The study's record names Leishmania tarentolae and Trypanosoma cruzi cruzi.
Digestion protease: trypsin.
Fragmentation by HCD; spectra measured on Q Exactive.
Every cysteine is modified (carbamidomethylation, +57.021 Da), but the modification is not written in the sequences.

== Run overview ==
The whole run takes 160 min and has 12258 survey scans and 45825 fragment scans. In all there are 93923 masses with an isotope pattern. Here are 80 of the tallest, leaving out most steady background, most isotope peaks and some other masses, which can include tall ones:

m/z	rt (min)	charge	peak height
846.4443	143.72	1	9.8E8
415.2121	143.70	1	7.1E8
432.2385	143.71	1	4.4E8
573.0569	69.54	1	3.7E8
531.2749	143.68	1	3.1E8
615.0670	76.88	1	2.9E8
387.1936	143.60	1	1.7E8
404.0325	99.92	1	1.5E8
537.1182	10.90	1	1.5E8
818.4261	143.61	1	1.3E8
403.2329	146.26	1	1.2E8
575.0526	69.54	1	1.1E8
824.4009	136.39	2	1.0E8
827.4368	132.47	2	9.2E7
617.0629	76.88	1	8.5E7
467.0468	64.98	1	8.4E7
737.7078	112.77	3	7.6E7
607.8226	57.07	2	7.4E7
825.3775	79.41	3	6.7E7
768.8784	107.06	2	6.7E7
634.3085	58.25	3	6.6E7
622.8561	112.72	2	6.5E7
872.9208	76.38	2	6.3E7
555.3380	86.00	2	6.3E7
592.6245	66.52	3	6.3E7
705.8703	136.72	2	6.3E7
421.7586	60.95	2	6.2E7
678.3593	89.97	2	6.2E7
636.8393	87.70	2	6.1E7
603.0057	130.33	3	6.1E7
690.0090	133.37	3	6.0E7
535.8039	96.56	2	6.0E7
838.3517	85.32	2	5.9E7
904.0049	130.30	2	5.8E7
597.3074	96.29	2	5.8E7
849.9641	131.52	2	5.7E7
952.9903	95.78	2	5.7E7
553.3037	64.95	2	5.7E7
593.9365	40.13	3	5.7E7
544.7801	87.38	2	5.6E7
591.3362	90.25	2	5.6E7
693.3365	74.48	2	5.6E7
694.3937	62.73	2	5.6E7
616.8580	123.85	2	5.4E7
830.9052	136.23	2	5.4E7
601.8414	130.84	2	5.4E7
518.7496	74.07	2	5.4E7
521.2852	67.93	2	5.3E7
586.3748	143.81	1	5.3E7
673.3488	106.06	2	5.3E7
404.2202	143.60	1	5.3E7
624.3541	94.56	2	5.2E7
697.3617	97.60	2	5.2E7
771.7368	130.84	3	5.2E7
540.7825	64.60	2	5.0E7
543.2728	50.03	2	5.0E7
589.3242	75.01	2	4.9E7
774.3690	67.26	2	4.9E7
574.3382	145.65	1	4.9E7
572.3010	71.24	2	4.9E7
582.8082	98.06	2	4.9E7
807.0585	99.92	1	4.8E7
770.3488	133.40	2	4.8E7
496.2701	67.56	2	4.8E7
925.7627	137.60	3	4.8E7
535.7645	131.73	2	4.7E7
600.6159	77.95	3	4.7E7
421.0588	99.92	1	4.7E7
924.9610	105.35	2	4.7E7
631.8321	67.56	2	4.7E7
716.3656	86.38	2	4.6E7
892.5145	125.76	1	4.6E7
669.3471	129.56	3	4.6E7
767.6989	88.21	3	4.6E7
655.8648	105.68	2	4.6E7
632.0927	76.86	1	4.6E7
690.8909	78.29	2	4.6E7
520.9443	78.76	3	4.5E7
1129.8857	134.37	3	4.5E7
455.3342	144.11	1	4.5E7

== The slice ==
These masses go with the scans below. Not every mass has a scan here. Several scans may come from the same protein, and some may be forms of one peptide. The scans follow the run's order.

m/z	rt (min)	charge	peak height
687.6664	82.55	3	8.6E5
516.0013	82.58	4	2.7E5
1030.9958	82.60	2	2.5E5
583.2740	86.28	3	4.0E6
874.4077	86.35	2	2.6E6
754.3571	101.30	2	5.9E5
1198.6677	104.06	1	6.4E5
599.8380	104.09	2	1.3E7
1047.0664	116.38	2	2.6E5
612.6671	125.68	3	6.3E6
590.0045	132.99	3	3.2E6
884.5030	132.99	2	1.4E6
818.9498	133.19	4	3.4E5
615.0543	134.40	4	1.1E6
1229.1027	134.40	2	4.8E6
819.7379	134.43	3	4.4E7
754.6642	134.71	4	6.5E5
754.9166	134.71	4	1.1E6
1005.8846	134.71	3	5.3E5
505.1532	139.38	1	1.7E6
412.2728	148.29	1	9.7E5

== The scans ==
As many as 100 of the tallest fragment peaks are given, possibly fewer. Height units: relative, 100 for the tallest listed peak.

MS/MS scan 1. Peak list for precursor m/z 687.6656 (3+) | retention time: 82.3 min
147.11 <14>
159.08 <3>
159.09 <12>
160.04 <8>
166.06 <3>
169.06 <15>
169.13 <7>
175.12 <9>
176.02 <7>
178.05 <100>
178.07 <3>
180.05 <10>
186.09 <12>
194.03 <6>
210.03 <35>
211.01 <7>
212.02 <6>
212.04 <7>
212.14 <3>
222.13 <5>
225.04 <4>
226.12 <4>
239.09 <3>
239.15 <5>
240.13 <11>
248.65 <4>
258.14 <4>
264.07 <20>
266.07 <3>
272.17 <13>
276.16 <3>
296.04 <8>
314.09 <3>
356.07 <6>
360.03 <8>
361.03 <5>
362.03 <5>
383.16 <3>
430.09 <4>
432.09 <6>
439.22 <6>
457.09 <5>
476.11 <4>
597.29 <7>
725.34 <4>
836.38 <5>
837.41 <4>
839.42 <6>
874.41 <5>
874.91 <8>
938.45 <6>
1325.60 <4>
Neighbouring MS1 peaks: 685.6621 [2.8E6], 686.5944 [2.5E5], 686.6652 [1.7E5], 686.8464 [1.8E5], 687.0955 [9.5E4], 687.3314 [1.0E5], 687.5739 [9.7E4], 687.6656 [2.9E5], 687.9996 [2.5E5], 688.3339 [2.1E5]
Call: GQKFFREEWQQGTYEK - fairly high
From: Uncharacterized protein (LtaPh_2624200, A0A640KK23)
Identified fragments: y1 at 147.11 | Imm-W at 159.09 | b2-NH3 at 169.06 | b2 at 186.09 | y2-H2O at 258.14 | y2 at 276.16 | y3 at 439.22 | y5 at 597.29 | y6 at 725.34 | y7-NH3 at 836.38 | y13^2+ at 874.41 | y13^2+ 13C at 874.91 | y14^2+ at 938.45

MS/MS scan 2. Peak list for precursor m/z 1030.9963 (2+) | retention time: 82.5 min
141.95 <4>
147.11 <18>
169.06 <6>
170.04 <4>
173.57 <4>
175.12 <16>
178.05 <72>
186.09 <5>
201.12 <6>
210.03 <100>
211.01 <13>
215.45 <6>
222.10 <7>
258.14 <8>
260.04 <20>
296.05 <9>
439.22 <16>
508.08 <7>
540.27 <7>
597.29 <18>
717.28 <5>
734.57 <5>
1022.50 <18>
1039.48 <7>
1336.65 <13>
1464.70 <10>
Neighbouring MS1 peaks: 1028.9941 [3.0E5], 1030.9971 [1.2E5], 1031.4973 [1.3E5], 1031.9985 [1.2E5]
The same neutral mass as scan 1, in a different charge state and at about the same time. The peaks in common include scan 1's b2, y1, y3 and y5.
Call: GQKFFREEWQQGTYEK - fairly high
From: Uncharacterized protein (LtaPh_2624200, A0A640KK23)
Identified fragments: y1 at 147.11 | b2-NH3 at 169.06 | b2 at 186.09 | y2-H2O at 258.14 | y3 at 439.22 | y4 at 540.27 | y5 at 597.29 | b8 at 1022.50 | y8 at 1039.48 | b10 at 1336.65 | b11 at 1464.70

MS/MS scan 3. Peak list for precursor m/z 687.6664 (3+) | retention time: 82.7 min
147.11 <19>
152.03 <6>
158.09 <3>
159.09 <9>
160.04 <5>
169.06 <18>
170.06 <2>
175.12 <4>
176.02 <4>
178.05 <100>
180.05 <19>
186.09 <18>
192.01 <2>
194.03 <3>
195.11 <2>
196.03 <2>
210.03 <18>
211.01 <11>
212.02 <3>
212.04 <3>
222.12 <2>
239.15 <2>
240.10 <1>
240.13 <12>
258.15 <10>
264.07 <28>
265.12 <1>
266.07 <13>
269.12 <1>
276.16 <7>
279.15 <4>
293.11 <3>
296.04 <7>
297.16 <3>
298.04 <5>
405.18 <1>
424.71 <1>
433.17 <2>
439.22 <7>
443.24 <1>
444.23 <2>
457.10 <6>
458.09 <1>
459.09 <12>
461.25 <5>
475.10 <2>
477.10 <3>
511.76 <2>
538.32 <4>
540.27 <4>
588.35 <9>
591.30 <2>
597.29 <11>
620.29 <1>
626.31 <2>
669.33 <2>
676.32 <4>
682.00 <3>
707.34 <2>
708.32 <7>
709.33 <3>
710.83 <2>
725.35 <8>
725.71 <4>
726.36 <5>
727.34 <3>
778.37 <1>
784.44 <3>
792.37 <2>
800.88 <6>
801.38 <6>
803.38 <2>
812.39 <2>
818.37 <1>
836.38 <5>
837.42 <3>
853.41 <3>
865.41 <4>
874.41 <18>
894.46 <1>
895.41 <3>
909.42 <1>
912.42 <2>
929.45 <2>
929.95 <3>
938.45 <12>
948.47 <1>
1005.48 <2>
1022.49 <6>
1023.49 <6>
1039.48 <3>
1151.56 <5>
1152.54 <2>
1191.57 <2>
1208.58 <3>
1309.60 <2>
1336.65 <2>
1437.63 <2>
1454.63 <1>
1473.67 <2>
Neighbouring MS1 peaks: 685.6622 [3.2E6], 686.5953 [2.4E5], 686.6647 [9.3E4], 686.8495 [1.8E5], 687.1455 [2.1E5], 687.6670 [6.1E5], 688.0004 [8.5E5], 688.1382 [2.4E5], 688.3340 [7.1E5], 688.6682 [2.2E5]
The same neutral mass as scan 2, at another charge and at about the same time. Shared peaks include scan 2's b2, b10, y1, y3, y4, y5 and y8.
Call: GQKFFREEWQQGTYEK - high
From: Uncharacterized protein (LtaPh_2624200, A0A640KK23)
Identified fragments: y1 at 147.11 | a2 at 158.09 | Imm-W at 159.09 | b2-NH3 at 169.06 | b2 at 186.09 | b4-H2O^2+ at 222.12 | y2-H2O at 258.15 | y2 at 276.16 | b3-NH3 at 297.16 | y3 at 439.22 | b4-H2O at 443.24 | b4-NH3 at 444.23 | b4 at 461.25 | b8^2+ at 511.76 | y4 at 540.27 | y5 at 597.29 | y6-H2O at 707.34 | y6-NH3 at 708.32 | y6 at 725.35 | y11^2+ at 727.34 | y12^2+ at 800.88 | y12^2+ 13C at 801.38 | b13-NH3^2+ at 803.38 | y7-NH3 at 836.38 | y7 at 853.41 | y13-H2O^2+ at 865.41 | y13^2+ at 874.41 | y14-H2O^2+ at 929.45 | y14-H2O^2+ 13C at 929.95 | y14^2+ at 938.45 | b8-NH3 at 1005.48 | y8 at 1039.48 | b9 at 1208.58 | b10 at 1336.65

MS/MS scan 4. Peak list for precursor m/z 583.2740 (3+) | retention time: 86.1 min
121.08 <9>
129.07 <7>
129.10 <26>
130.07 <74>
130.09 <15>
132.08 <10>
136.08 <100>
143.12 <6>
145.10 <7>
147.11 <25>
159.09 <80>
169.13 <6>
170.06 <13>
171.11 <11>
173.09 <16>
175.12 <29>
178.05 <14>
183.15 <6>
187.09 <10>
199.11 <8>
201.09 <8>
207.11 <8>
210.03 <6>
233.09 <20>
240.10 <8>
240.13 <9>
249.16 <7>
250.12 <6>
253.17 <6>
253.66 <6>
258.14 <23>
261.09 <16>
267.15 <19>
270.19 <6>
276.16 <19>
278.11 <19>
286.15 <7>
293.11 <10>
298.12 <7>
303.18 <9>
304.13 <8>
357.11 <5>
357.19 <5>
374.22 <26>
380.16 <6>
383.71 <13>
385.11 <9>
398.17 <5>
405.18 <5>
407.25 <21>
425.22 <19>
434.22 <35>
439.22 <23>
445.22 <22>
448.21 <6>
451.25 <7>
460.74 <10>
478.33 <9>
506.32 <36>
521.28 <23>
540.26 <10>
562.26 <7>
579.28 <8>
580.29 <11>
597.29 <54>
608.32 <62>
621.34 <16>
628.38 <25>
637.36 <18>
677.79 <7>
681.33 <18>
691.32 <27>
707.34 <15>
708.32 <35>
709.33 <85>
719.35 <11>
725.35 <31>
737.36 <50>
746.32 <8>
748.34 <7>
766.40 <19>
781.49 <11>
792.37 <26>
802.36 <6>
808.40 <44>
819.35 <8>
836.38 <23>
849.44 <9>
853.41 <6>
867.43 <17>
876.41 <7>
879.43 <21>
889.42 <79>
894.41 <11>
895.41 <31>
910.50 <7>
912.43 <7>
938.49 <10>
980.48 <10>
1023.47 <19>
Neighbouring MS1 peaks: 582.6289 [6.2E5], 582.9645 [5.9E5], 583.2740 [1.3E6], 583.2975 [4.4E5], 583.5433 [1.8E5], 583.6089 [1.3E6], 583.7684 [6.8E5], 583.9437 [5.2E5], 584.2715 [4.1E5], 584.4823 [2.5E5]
Compared with scan 1, this peptide measures about 313.17 Da lighter. The peaks in common include that scan's y1, y2, y3, y5 and y6.
Call: FFREEWQQGTYEK - high
From: Uncharacterized protein (LtaPh_2624200, A0A640KK23)
Identified fragments: y1-H2O at 129.10 | y1-NH3 at 130.09 | Imm-Y at 136.08 | y1 at 147.11 | Imm-W at 159.09 | y2-H2O at 258.14 | a2 at 267.15 | y2 at 276.16 | b3-NH3 at 434.22 | y3 at 439.22 | b6^2+ at 448.21 | b3 at 451.25 | y4 at 540.26 | int(FREE) at 562.26 | y5-H2O at 579.28 | b4 at 580.29 | y5 at 597.29 | a5 at 681.33 | b5-H2O at 691.32 | y6-H2O at 707.34 | y6-NH3 at 708.32 | b5 at 709.33 | y6 at 725.35 | y7-NH3 at 836.38 | y7 at 853.41 | b6 at 895.41 | b7 at 1023.47
Further peaks fit a co-eluting peptide: LRHVMETAAESFAQR, charge 3, m/z 582.63; its peaks: y1 at 175.12 | b2 at 270.19 | y2 at 303.18 | y3 at 374.22 | b3 at 407.25 | b4 at 506.32 | y4 at 521.28 | y5 at 608.32 | b5 at 637.36 | y6 at 737.36 | y7 at 808.40 | y8 at 879.43 | b8 at 938.49 | y9 at 980.48

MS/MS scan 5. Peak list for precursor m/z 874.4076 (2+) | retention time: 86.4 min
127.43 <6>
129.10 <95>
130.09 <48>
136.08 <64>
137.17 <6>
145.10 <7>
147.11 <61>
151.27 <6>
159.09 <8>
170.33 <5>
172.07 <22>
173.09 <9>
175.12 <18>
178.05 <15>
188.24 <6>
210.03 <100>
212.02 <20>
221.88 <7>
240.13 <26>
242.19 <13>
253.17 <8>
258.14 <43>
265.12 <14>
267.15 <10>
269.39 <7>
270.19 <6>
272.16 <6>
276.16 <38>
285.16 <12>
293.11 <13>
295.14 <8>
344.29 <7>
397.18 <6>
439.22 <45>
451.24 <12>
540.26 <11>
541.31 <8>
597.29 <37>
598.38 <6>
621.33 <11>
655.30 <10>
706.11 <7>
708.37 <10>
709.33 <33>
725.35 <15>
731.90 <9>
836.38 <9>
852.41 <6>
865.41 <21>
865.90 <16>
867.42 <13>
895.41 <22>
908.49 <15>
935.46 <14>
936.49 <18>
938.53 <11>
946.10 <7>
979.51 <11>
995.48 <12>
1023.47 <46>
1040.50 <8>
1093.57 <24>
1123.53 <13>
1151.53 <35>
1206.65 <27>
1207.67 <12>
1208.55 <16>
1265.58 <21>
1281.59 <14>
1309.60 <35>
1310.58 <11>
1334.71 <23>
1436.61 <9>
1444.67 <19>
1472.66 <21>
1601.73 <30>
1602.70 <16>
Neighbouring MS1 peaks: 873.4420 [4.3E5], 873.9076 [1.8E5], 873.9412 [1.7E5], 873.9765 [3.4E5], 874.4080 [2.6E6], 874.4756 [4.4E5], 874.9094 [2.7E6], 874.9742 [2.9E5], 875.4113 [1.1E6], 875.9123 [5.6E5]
Same neutral mass as scan 4, in a different charge state and at about the same time. Recurring here: that scan's b6, b7, y1, y2, y3, y4, y5 and y6.
Call: FFREEWQQGTYEK - high
From: Uncharacterized protein (LtaPh_2624200, A0A640KK23)
Identified fragments: y1-H2O at 129.10 | y1-NH3 at 130.09 | Imm-Y at 136.08 | y1 at 147.11 | Imm-W at 159.09 | y2-H2O at 258.14 | int(TY) at 265.12 | a2 at 267.15 | y2 at 276.16 | int(YE) at 293.11 | b2 at 295.14 | y3 at 439.22 | b3 at 451.24 | y4 at 540.26 | y5 at 597.29 | b10^2+ at 655.30 | b5 at 709.33 | y6 at 725.35 | y7-NH3 at 836.38 | p-H2O^2+ at 865.41 | p-NH3^2+ at 865.90 | a6 at 867.42 | b6 at 895.41 | b7 at 1023.47 | a8 at 1123.53 | b8 at 1151.53 | b9 at 1208.55 | b10 at 1309.60 | a11 at 1444.67 | b11 at 1472.66 | b12 at 1601.73

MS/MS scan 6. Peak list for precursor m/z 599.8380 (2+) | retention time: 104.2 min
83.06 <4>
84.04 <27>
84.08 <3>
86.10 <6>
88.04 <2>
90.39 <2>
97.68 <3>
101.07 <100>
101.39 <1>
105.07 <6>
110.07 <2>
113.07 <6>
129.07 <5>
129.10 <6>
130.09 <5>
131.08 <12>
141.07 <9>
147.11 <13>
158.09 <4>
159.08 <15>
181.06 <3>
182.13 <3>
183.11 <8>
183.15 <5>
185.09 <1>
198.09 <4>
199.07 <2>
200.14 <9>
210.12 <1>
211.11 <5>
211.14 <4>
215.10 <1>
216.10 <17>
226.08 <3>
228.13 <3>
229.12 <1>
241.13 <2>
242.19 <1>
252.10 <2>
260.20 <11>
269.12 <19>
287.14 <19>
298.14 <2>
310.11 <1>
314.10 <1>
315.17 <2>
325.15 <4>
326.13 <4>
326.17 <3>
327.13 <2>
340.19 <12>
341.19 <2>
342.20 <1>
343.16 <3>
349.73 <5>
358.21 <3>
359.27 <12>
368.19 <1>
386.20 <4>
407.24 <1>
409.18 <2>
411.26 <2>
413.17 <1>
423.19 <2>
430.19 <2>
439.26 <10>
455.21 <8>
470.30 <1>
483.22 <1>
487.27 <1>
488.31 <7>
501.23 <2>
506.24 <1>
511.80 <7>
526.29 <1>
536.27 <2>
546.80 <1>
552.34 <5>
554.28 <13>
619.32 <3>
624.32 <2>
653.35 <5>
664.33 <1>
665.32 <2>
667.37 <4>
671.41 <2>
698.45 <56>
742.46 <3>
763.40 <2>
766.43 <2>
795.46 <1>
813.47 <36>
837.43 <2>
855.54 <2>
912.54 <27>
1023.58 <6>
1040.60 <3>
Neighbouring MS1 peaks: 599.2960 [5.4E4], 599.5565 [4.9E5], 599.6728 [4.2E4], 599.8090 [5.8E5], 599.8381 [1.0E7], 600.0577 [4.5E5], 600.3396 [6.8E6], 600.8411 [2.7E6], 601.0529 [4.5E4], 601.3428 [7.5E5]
Call: ASQVDPLEVLK - high
From: Uncharacterized protein (LtaPh_2624200, A0A640KK23)
Identified fragments: Imm-E-H2O at 84.04 | Imm-K-NH3 at 84.08 | Imm-L/I at 86.10 | Imm-D at 88.04 | Imm-Q at 101.07 | y1-H2O at 129.10 | y1-NH3 at 130.09 | a2 at 131.08 | b2-H2O at 141.07 | y1 at 147.11 | b2 at 159.08 | int(PL-CO) at 183.15 | int(SQ-H2O) at 198.09 | int(QV-CO) at 200.14 | int(EV-H2O) at 211.11 | int(PL) at 211.14 | int(VD) at 215.10 | int(SQ) at 216.10 | int(QV) at 228.13 | int(EV) at 229.12 | y2-H2O at 242.19 | y2 at 260.20 | b3-H2O at 269.12 | b3 at 287.14 | int(SQV) at 315.17 | int(DPL) at 326.17 | int(PLE) at 340.19 | int(LEV) at 342.20 | int(QVD) at 343.16 | y6^2+ at 349.73 | a4 at 358.21 | y3 at 359.27 | b4-H2O at 368.19 | b4 at 386.20 | y7^2+ at 407.24 | int(SQVD) at 430.19 | int(PLEV) at 439.26 | int(DPLE) at 455.21 | y4-H2O at 470.30 | b5-H2O at 483.22 | y4 at 488.31 | b5 at 501.23 | y9-H2O^2+ at 511.80 | int(PLEVL) at 552.34 | y6 at 698.45 | y7-H2O at 795.46 | y7 at 813.47 | y8 at 912.54 | y9-NH3 at 1023.58 | y9 at 1040.60

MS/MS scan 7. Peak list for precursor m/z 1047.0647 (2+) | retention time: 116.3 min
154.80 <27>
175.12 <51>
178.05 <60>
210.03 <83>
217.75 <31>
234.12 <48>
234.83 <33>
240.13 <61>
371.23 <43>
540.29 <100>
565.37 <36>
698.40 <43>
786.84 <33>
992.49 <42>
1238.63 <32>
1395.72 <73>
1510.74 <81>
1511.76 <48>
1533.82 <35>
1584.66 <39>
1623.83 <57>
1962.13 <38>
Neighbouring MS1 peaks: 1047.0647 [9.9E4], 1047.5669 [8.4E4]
Call: EKLVLDGTQLVELDHIDR - fairly high
From: Uncharacterized protein (LtaPh_2624200, A0A640KK23)
Identified fragments: y1 at 175.12 | b2-H2O at 240.13 | b3 at 371.23 | y4 at 540.29 | b5-H2O at 565.37 | b6 at 698.40 | y12 at 1395.72 | y13 at 1510.74 | y14 at 1623.83

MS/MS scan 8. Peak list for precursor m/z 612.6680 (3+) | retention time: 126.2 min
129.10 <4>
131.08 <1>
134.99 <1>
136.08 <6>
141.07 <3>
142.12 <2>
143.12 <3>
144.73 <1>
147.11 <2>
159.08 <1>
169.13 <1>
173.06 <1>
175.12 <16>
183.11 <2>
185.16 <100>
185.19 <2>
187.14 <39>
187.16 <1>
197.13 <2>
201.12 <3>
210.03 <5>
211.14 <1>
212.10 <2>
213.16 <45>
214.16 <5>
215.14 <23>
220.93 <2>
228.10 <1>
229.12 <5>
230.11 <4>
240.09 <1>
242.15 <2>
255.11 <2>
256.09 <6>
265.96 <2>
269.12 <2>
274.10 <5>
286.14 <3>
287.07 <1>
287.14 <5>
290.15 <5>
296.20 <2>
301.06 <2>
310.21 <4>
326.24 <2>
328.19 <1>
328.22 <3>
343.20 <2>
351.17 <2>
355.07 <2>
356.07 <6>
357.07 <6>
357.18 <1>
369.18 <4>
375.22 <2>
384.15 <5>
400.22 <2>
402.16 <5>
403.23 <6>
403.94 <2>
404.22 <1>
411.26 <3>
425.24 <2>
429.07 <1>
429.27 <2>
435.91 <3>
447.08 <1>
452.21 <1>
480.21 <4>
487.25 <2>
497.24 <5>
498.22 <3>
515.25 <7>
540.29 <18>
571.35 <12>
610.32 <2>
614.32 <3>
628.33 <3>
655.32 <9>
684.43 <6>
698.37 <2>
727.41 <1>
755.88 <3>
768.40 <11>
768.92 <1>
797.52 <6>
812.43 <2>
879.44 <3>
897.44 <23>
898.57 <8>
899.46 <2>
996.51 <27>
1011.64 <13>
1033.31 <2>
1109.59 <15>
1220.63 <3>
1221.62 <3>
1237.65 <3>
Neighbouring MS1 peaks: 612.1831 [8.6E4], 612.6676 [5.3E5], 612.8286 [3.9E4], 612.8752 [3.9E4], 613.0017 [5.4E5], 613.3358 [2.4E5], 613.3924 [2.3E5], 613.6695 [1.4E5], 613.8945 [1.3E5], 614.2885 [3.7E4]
Call: LVLDGTQLVELDHIDR - high
From: Uncharacterized protein (LtaPh_2624200, A0A640KK23)
Identified fragments: int(GT-CO) at 131.08 | int(GT-H2O) at 141.07 | int(GT) at 159.08 | int(DG) at 173.06 | y1 at 175.12 | a2 at 185.16 | int(LD-CO) at 201.12 | int(TQ-H2O) at 212.10 | b2 at 213.16 | b2 13C at 214.16 | int(LD) at 229.12 | int(TQ) at 230.11 | int(QL) at 242.15 | int(DGT-H2O) at 256.09 | int(GTQ-H2O) at 269.12 | int(DGT) at 274.10 | int(LDG) at 286.14 | int(GTQ) at 287.14 | y2 at 290.15 | b3 at 326.24 | int(VLD) at 328.19 | int(TQL) at 343.20 | int(GTQL) at 400.22 | int(DGTQ) at 402.16 | y3 at 403.23 | y4 at 540.29 | y10-H2O^2+ at 610.32 | y5 at 655.32 | y12^2+ at 698.37 | b7 at 727.41 | y13^2+ at 755.88 | y6 at 768.40 | y14^2+ at 812.43 | y7-H2O at 879.44 | y7 at 897.44 | y8 at 996.51 | y9 at 1109.59 | y10-NH3 at 1220.63 | y10 at 1237.65

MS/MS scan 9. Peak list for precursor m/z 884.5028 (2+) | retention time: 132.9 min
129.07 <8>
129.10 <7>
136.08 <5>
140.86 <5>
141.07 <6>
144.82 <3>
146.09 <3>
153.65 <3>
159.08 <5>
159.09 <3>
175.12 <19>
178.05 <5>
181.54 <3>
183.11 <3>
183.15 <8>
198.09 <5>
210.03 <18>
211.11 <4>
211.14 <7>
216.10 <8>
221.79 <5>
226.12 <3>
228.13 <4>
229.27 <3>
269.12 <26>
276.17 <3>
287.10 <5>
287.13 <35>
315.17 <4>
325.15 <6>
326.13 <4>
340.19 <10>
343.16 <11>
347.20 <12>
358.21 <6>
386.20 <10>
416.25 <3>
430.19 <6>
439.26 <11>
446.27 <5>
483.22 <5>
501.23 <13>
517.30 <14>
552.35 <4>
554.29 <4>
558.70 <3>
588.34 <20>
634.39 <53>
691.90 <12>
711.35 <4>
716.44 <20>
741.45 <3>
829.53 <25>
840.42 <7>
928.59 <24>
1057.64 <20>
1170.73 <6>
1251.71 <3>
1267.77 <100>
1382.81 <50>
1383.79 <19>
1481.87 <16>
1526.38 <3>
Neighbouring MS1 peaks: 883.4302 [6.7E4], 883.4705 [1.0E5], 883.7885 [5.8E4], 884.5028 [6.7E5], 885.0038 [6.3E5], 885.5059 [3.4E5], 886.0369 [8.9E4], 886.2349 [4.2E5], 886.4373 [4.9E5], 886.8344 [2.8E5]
Relative to scan 6, the neutral mass is about 569.33 Da heavier. Recurring here: that scan's b2, b3, b4 and b5. Shifted by that mass: that scan's y1 to 716.44 (y7 here), y2 to 829.53 (y8 here), y3 to 928.59 (y9 here), y4 to 1057.64 (y10 here), y6 to 1267.77 (y12 here).
Call: ASQVDPLEVLKAAVATR - high
From: Uncharacterized protein (LtaPh_2624200, A0A640KK23)
Identified fragments: b2-H2O at 141.07 | b2 at 159.08 | y1 at 175.12 | int(PL-CO) at 183.15 | int(SQ-H2O) at 198.09 | int(PL) at 211.14 | int(SQ) at 216.10 | int(QV) at 228.13 | b3-H2O at 269.12 | y2 at 276.17 | b3 at 287.13 | int(SQV) at 315.17 | int(PLE) at 340.19 | int(QVD) at 343.16 | y3 at 347.20 | a4 at 358.21 | b4 at 386.20 | int(SQVD) at 430.19 | int(PLEV) at 439.26 | y4 at 446.27 | b5-H2O at 483.22 | b5 at 501.23 | y5 at 517.30 | y6 at 588.34 | y12^2+ at 634.39 | y13^2+ at 691.90 | y7 at 716.44 | y14^2+ at 741.45 | y8 at 829.53 | b8 at 840.42 | y9 at 928.59 | y10 at 1057.64 | y11 at 1170.73 | b12 at 1251.71 | y12 at 1267.77 | y13 at 1382.81 | y14 at 1481.87

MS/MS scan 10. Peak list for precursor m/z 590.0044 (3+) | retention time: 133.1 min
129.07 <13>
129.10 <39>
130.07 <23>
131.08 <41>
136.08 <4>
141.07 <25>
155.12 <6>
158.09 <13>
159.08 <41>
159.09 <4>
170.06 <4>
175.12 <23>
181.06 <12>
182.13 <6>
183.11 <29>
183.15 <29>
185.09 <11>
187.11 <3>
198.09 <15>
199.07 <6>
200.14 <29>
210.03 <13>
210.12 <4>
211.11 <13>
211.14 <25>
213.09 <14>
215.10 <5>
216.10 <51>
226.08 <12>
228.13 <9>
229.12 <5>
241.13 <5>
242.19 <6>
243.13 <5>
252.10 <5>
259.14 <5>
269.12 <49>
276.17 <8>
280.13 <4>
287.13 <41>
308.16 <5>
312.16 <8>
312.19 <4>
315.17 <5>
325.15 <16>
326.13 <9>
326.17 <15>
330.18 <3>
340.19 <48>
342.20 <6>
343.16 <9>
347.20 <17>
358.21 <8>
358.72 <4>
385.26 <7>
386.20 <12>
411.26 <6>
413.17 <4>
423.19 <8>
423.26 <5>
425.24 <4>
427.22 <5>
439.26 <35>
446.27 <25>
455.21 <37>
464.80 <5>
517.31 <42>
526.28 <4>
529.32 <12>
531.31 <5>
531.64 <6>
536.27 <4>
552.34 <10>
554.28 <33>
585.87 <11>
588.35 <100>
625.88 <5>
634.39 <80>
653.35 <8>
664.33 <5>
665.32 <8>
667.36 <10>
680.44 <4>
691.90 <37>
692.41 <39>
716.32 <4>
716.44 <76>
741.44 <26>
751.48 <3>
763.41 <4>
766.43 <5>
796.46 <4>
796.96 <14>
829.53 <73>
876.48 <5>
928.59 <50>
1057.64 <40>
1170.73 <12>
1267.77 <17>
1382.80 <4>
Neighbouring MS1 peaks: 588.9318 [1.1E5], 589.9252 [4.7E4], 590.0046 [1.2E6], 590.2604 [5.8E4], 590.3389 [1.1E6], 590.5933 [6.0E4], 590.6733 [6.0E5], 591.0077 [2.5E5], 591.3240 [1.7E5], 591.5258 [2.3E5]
Same neutral mass as scan 9, at another charge and at about the same time. Shared peaks include that scan's y9, y10, y11, y12, y12^2+, y13, y13^2+ and y14^2+.
Call: ASQVDPLEVLKAAVATR - high
From: Uncharacterized protein (LtaPh_2624200, A0A640KK23)
Identified fragments: a2 at 131.08 | b2-H2O at 141.07 | y1-NH3 at 158.09 | b2 at 159.08 | y1 at 175.12 | int(PL-CO) at 183.15 | int(DP-CO) at 185.09 | int(VD-CO) at 187.11 | int(SQ-H2O) at 198.09 | int(KA) at 200.14 | int(EV-H2O) at 211.11 | int(PL) at 211.14 | int(DP) at 213.09 | int(VD) at 215.10 | int(SQ) at 216.10 | int(QV) at 228.13 | int(EV) at 229.12 | int(LK) at 242.19 | int(LE) at 243.13 | a3 at 259.14 | b3-H2O at 269.12 | y2 at 276.17 | b3 at 287.13 | int(VDP) at 312.16 | int(SQV) at 315.17 | int(DPL) at 326.17 | y3-NH3 at 330.18 | int(PLE) at 340.19 | int(LEV) at 342.20 | int(QVD) at 343.16 | y3 at 347.20 | a4 at 358.21 | y7^2+ at 358.72 | b4 at 386.20 | int(VDPL) at 425.24 | int(PLEV) at 439.26 | y4 at 446.27 | int(DPLE) at 455.21 | y9^2+ at 464.80 | y5 at 517.31 | y10^2+ at 529.32 | int(PLEVL) at 552.34 | y11^2+ at 585.87 | y6 at 588.35 | y12-NH3^2+ at 625.88 | y12^2+ at 634.39 | b13-NH3^2+ at 653.35 | int(PLEVLK) at 680.44 | y13^2+ at 691.90 | y13^2+ 13C at 692.41 | y7 at 716.44 | y14^2+ at 741.44 | y15-H2O^2+ at 796.46 | y15-NH3^2+ at 796.96 | y8 at 829.53 | y9 at 928.59 | y10 at 1057.64 | y11 at 1170.73 | y12 at 1267.77 | y13 at 1382.80

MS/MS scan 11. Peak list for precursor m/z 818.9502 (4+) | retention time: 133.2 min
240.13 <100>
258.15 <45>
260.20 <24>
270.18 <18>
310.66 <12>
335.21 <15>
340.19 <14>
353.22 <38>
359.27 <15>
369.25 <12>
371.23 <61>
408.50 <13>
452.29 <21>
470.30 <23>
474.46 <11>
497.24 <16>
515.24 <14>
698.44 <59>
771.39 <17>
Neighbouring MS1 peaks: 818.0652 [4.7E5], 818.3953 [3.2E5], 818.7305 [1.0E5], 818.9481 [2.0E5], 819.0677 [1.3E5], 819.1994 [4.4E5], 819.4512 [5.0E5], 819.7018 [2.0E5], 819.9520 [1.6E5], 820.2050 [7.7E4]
Against scan 6, this peptide measures about 2074.11 Da heavier. Shared peaks include that scan's y2, y3 and y6.
Call: EKLVLDGTQLVELDHIDRASQVDPLEVLK - low
From: Uncharacterized protein (LtaPh_2624200, A0A640KK23), if the peptide is right
Identified fragments: b2-H2O at 240.13 | b2 at 258.15 | y2 at 260.20 | int(PLE) at 340.19 | b3-H2O at 353.22 | y3 at 359.27 | b3 at 371.23 | b4-H2O at 452.29 | b4 at 470.30 | y6 at 698.44

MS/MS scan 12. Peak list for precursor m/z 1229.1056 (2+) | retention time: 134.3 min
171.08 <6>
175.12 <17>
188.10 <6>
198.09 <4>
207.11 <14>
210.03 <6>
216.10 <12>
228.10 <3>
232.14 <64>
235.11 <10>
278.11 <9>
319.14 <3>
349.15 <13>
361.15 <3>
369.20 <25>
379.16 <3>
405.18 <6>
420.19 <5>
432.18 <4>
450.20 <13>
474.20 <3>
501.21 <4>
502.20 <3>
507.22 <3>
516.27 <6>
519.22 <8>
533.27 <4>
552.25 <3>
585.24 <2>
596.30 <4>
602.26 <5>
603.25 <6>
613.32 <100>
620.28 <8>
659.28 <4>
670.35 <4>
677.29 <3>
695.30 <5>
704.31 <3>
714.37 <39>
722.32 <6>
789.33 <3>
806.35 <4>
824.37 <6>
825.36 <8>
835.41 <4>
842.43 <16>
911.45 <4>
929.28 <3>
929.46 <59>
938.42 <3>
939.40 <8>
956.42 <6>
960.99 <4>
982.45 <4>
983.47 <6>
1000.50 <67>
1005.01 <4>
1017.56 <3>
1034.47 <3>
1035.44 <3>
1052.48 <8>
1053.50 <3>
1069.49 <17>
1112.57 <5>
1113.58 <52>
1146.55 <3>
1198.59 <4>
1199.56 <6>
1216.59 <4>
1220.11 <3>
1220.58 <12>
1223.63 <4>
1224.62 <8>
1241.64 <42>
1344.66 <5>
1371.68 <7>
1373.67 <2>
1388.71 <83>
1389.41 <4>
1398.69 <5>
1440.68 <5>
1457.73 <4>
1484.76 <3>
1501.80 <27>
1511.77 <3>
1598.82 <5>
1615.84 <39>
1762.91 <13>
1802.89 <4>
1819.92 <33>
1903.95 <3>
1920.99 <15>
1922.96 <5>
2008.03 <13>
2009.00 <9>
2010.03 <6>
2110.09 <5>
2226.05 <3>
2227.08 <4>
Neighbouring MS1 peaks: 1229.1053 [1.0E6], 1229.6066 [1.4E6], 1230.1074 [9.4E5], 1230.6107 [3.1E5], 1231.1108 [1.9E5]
Call: AYNTSTGFNIFQLASQTPFHGR - high
From: Uncharacterized protein (LtaPh_2624200, A0A640KK23)
Identified fragments: y1 at 175.12 | int(NT-CO) at 188.10 | int(NT-H2O) at 198.09 | a2 at 207.11 | int(NT) at 216.10 | y2 at 232.14 | b2 at 235.11 | int(YN) at 278.11 | int(GFN) at 319.14 | b3 at 349.15 | int(YNT-H2O) at 361.15 | y3 at 369.20 | int(YNT) at 379.16 | int(TGFN) at 420.19 | b4-H2O at 432.18 | b4 at 450.20 | y4 at 516.27 | b5-H2O at 519.22 | y5-NH3 at 596.30 | y5 at 613.32 | b7-H2O at 677.29 | b7 at 695.30 | y6 at 714.37 | b8-H2O at 824.37 | y7 at 842.43 | y8-H2O at 911.45 | y8 at 929.46 | b9-NH3 at 939.40 | b9 at 956.42 | y17^2+ at 960.99 | y9-NH3 at 983.47 | y9 at 1000.50 | b10-NH3 at 1052.48 | b10 at 1069.49 | y10 at 1113.58 | p-H2O^2+ at 1220.11 | p-NH3^2+ at 1220.58 | y11-H2O at 1223.63 | y11-NH3 at 1224.62 | y11 at 1241.64 | y12-NH3 at 1371.68 | y12 at 1388.71 | b13-NH3 at 1440.68 | b13 at 1457.73 | y13-NH3 at 1484.76 | y13 at 1501.80 | y14-NH3 at 1598.82 | y14 at 1615.84 | y15 at 1762.91 | y16-NH3 at 1802.89 | y16 at 1819.92 | y17-NH3 at 1903.95 | y17 at 1920.99 | y18 at 2008.03 | b20 at 2226.05

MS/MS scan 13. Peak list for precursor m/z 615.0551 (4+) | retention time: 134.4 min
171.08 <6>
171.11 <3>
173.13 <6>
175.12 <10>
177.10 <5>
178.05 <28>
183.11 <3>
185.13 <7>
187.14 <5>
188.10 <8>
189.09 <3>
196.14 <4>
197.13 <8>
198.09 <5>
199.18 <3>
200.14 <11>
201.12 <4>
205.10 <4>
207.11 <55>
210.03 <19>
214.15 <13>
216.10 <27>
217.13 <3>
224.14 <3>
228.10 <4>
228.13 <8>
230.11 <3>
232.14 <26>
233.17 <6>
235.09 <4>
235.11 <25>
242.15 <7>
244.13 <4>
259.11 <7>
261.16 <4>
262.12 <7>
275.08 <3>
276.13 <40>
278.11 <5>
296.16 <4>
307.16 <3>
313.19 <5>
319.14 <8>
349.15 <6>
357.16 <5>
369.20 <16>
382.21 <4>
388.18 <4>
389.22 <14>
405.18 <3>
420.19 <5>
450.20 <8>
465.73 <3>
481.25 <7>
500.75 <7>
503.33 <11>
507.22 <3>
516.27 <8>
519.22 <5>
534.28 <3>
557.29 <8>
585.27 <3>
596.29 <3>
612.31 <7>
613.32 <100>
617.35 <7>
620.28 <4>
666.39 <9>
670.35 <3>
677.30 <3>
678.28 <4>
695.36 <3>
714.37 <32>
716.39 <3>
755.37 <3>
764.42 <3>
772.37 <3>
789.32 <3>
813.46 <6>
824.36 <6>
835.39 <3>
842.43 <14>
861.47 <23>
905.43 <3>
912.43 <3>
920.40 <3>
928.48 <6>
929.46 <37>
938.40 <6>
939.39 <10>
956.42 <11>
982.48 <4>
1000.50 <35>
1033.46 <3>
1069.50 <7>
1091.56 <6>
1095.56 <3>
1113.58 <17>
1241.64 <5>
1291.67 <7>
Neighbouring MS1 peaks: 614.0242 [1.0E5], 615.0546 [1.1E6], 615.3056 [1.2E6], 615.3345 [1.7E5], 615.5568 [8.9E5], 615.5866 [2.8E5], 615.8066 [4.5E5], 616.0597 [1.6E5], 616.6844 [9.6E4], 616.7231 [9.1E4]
Same neutral mass as scan 12, in a different charge state and at about the same time. Shared peaks include that scan's y4, y5, y6, y7, y8, y9, y10 and y11.
Call: AYNTSTGFNIFQLASQTPFHGR - high
From: Uncharacterized protein (LtaPh_2624200, A0A640KK23)
Identified fragments: int(TS-H2O) at 171.08 | y1 at 175.12 | int(GF-CO) at 177.10 | int(LA) at 185.13 | int(NT-CO) at 188.10 | int(TS) at 189.09 | int(NT-H2O) at 198.09 | int(NI-CO) at 200.14 | int(GF) at 205.10 | a2 at 207.11 | int(QL-CO) at 214.15 | int(NT) at 216.10 | int(NI) at 228.13 | int(QT) at 230.11 | y2 at 232.14 | int(IF-CO) at 233.17 | b2 at 235.11 | int(QL) at 242.15 | int(IF) at 261.16 | int(FN) at 262.12 | int(FQ) at 276.13 | int(YN) at 278.11 | y5^2+ at 307.16 | int(QLA) at 313.19 | int(GFN) at 319.14 | b3 at 349.15 | y3 at 369.20 | int(ASQT) at 388.18 | int(IFQ) at 389.22 | int(TGFN) at 420.19 | b4 at 450.20 | y9^2+ at 500.75 | y4 at 516.27 | b5-H2O at 519.22 | y10^2+ at 557.29 | y5-NH3 at 596.29 | y11-H2O^2+ at 612.31 | y5 at 613.32 | b7-NH3 at 678.28 | y6 at 714.37 | b8-H2O at 824.36 | y7 at 842.43 | y8-NH3 at 912.43 | y8 at 929.46 | b9-H2O at 938.40 | b9-NH3 at 939.39 | b9 at 956.42 | y9-H2O at 982.48 | y9 at 1000.50 | b10 at 1069.50 | y10 at 1113.58 | y11 at 1241.64

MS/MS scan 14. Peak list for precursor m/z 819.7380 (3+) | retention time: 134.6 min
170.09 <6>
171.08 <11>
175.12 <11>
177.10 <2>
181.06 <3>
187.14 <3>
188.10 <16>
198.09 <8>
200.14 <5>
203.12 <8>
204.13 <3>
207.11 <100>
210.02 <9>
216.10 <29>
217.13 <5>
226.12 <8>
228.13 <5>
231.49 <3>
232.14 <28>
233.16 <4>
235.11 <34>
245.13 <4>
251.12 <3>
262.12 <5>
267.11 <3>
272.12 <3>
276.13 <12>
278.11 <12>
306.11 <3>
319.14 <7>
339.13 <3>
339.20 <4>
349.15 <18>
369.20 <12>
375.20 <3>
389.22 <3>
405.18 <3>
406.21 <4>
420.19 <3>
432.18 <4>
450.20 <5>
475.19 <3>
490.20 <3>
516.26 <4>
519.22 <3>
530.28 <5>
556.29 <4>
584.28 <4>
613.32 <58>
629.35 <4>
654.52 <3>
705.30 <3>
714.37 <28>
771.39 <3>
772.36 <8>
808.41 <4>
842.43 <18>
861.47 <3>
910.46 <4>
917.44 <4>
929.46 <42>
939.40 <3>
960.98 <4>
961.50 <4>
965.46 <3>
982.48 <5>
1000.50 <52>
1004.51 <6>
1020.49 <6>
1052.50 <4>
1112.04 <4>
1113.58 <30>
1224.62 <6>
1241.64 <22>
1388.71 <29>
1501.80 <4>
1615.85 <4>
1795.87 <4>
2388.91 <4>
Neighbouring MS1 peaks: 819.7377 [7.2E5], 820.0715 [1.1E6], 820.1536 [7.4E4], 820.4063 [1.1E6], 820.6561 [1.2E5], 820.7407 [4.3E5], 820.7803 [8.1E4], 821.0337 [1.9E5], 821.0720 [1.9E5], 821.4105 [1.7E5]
The same neutral mass as scan 13, in a different charge state and at about the same time. The peaks in common include that scan's y3, y5, y6, y7, y8, y9, y10 and y11.
Call: AYNTSTGFNIFQLASQTPFHGR - high
From: Uncharacterized protein (LtaPh_2624200, A0A640KK23)
Identified fragments: y1 at 175.12 | int(NT-CO) at 188.10 | int(NT-H2O) at 198.09 | int(NI-CO) at 200.14 | a2 at 207.11 | int(NT) at 216.10 | int(PF-CO) at 217.13 | int(NI) at 228.13 | y2 at 232.14 | b2 at 235.11 | int(PF) at 245.13 | int(FN) at 262.12 | int(FQ) at 276.13 | int(YN) at 278.11 | int(GFN) at 319.14 | b3 at 349.15 | y3 at 369.20 | int(FNI) at 375.20 | int(IFQ) at 389.22 | int(TGFN) at 420.19 | b4-H2O at 432.18 | b4 at 450.20 | b5-H2O at 519.22 | y5 at 613.32 | y6 at 714.37 | y7 at 842.43 | y16^2+ at 910.46 | y8 at 929.46 | y9-H2O at 982.48 | y9 at 1000.50 | y18^2+ at 1004.51 | y20^2+ at 1112.04 | y10 at 1113.58 | y11-NH3 at 1224.62 | y11 at 1241.64 | y12 at 1388.71 | y13 at 1501.80

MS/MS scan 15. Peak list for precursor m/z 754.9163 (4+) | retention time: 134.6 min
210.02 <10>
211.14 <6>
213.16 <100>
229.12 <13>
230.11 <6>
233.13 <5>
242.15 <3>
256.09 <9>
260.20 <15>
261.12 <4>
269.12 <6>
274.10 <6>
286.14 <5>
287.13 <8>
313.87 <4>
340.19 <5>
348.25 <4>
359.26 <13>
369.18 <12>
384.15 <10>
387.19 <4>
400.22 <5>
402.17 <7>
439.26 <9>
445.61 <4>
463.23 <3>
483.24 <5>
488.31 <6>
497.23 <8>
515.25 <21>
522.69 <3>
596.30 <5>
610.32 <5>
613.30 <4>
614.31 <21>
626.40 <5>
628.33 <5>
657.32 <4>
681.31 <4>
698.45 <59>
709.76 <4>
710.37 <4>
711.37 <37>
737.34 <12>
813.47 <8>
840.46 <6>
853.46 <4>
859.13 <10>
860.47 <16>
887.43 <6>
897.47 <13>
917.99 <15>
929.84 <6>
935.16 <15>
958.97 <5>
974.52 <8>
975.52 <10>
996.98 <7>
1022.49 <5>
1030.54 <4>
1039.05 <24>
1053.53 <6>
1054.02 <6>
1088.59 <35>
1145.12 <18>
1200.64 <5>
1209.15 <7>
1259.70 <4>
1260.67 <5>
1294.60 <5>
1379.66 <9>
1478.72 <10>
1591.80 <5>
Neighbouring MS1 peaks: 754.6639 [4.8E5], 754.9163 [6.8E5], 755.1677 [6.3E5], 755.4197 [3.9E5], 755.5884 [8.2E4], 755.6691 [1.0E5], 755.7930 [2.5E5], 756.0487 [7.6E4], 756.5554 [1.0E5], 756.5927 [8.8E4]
Call: LVLDGTQLVELDHIDRASQVDPLEVLK with an M+1 precursor - high
From: Uncharacterized protein (LtaPh_2624200, A0A640KK23)
Identified fragments: int(PL) at 211.14 | b2 at 213.16 | int(LD) at 229.12 | int(TQ) at 230.11 | int(QL) at 242.15 | int(DGT-H2O) at 256.09 | y2 at 260.20 | int(GTQ-H2O) at 269.12 | int(DGT) at 274.10 | int(LDG) at 286.14 | int(GTQ) at 287.13 | int(PLE) at 340.19 | y3 at 359.26 | int(LDGT) at 387.19 | int(GTQL) at 400.22 | int(PLEV) at 439.26 | y4 at 488.31 | y6 at 698.45 | b7-NH3 at 710.37 | b7-NH3 13C at 711.37 | y7 at 813.47 | y23^3+ at 859.13 | y15^2+ at 860.47 | y24^3+ at 897.47 | y16^2+ at 917.99 | y25^3+ at 935.16 | y17^2+ at 974.52 | y18-NH3^2+ at 1030.54 | y18^2+ at 1039.05 | y19^2+ at 1088.59 | y20^2+ at 1145.12 | y21-NH3^2+ at 1200.64 | y21^2+ at 1209.15 | y22^2+ at 1259.70

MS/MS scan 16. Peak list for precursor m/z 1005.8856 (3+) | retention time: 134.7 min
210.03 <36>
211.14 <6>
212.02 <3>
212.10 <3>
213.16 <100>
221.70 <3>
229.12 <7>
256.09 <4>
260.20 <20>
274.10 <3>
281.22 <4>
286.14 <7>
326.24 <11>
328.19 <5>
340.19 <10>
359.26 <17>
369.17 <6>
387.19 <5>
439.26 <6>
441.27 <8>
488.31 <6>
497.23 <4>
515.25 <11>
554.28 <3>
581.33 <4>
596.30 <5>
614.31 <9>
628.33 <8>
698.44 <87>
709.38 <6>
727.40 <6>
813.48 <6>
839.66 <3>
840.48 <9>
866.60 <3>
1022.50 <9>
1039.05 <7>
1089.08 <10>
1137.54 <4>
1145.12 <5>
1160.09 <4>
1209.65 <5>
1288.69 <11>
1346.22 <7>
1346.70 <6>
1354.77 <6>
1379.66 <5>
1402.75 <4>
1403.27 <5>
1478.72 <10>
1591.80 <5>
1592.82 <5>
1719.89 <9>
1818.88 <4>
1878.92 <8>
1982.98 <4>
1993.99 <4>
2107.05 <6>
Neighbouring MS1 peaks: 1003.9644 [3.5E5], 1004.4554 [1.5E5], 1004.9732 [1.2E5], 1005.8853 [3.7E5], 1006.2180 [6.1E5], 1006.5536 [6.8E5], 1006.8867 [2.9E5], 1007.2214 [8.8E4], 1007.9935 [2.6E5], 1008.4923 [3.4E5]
Compared with scan 8, the neutral mass is about 1179.65 Da heavier. Shared peaks include that scan's b2, b3 and b7. Shifted by that mass: scan 8's y1 to 1354.77 (y12 here).
Call: LVLDGTQLVELDHIDRASQVDPLEVLK - fairly high
From: Uncharacterized protein (LtaPh_2624200, A0A640KK23)
Identified fragments: int(PL) at 211.14 | b2 at 213.16 | int(LD) at 229.12 | int(DGT-H2O) at 256.09 | y2 at 260.20 | int(DGT) at 274.10 | int(LDG) at 286.14 | b3 at 326.24 | int(VLD) at 328.19 | int(PLE) at 340.19 | y3 at 359.26 | int(LDGT) at 387.19 | int(PLEV) at 439.26 | b4 at 441.27 | y4 at 488.31 | b6-H2O at 581.33 | y6 at 698.44 | b7-H2O at 709.38 | b7 at 727.40 | y7 at 813.48 | b8 at 840.48 | y18^2+ at 1039.05 | y20^2+ at 1145.12 | y12 at 1354.77

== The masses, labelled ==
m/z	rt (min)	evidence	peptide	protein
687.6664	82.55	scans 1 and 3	GQKFFREEWQQGTYEK	Uncharacterized protein (A0A640KK23)
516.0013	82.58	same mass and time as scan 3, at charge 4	GQKFFREEWQQGTYEK	Uncharacterized protein (A0A640KK23)
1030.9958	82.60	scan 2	GQKFFREEWQQGTYEK	Uncharacterized protein (A0A640KK23)
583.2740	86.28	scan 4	FFREEWQQGTYEK	Uncharacterized protein (A0A640KK23)
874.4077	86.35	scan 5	FFREEWQQGTYEK	Uncharacterized protein (A0A640KK23)
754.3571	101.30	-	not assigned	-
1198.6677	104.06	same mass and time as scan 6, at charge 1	ASQVDPLEVLK	Uncharacterized protein (A0A640KK23)
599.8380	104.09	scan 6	ASQVDPLEVLK	Uncharacterized protein (A0A640KK23)
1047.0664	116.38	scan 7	EKLVLDGTQLVELDHIDR	Uncharacterized protein (A0A640KK23)
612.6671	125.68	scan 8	LVLDGTQLVELDHIDR	Uncharacterized protein (A0A640KK23)
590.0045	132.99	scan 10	ASQVDPLEVLKAAVATR	Uncharacterized protein (A0A640KK23)
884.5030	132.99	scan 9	ASQVDPLEVLKAAVATR	Uncharacterized protein (A0A640KK23)
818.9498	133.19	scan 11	EKLVLDGTQLVELDHIDRASQVDPLEVLK (uncertain)	Uncharacterized protein (A0A640KK23), if the peptide is right
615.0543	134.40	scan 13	AYNTSTGFNIFQLASQTPFHGR	Uncharacterized protein (A0A640KK23)
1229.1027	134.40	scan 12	AYNTSTGFNIFQLASQTPFHGR	Uncharacterized protein (A0A640KK23)
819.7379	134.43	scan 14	AYNTSTGFNIFQLASQTPFHGR	Uncharacterized protein (A0A640KK23)
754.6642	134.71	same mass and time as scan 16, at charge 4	LVLDGTQLVELDHIDRASQVDPLEVLK	Uncharacterized protein (A0A640KK23)
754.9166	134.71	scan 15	LVLDGTQLVELDHIDRASQVDPLEVLK with an M+1 precursor	Uncharacterized protein (A0A640KK23)
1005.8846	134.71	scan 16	LVLDGTQLVELDHIDRASQVDPLEVLK	Uncharacterized protein (A0A640KK23)
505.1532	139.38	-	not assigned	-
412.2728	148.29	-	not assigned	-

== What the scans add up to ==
- Scans 1, 2, 3, 4, 5, 6, 7, 8, 9, 10, 12, 13, 14, 15 and 16: 8 peptides of Uncharacterized protein (LtaPh_2624200, A0A640KK23). These scans cover residues 56-128 of its 267 residues. Scan 11 may belong here too.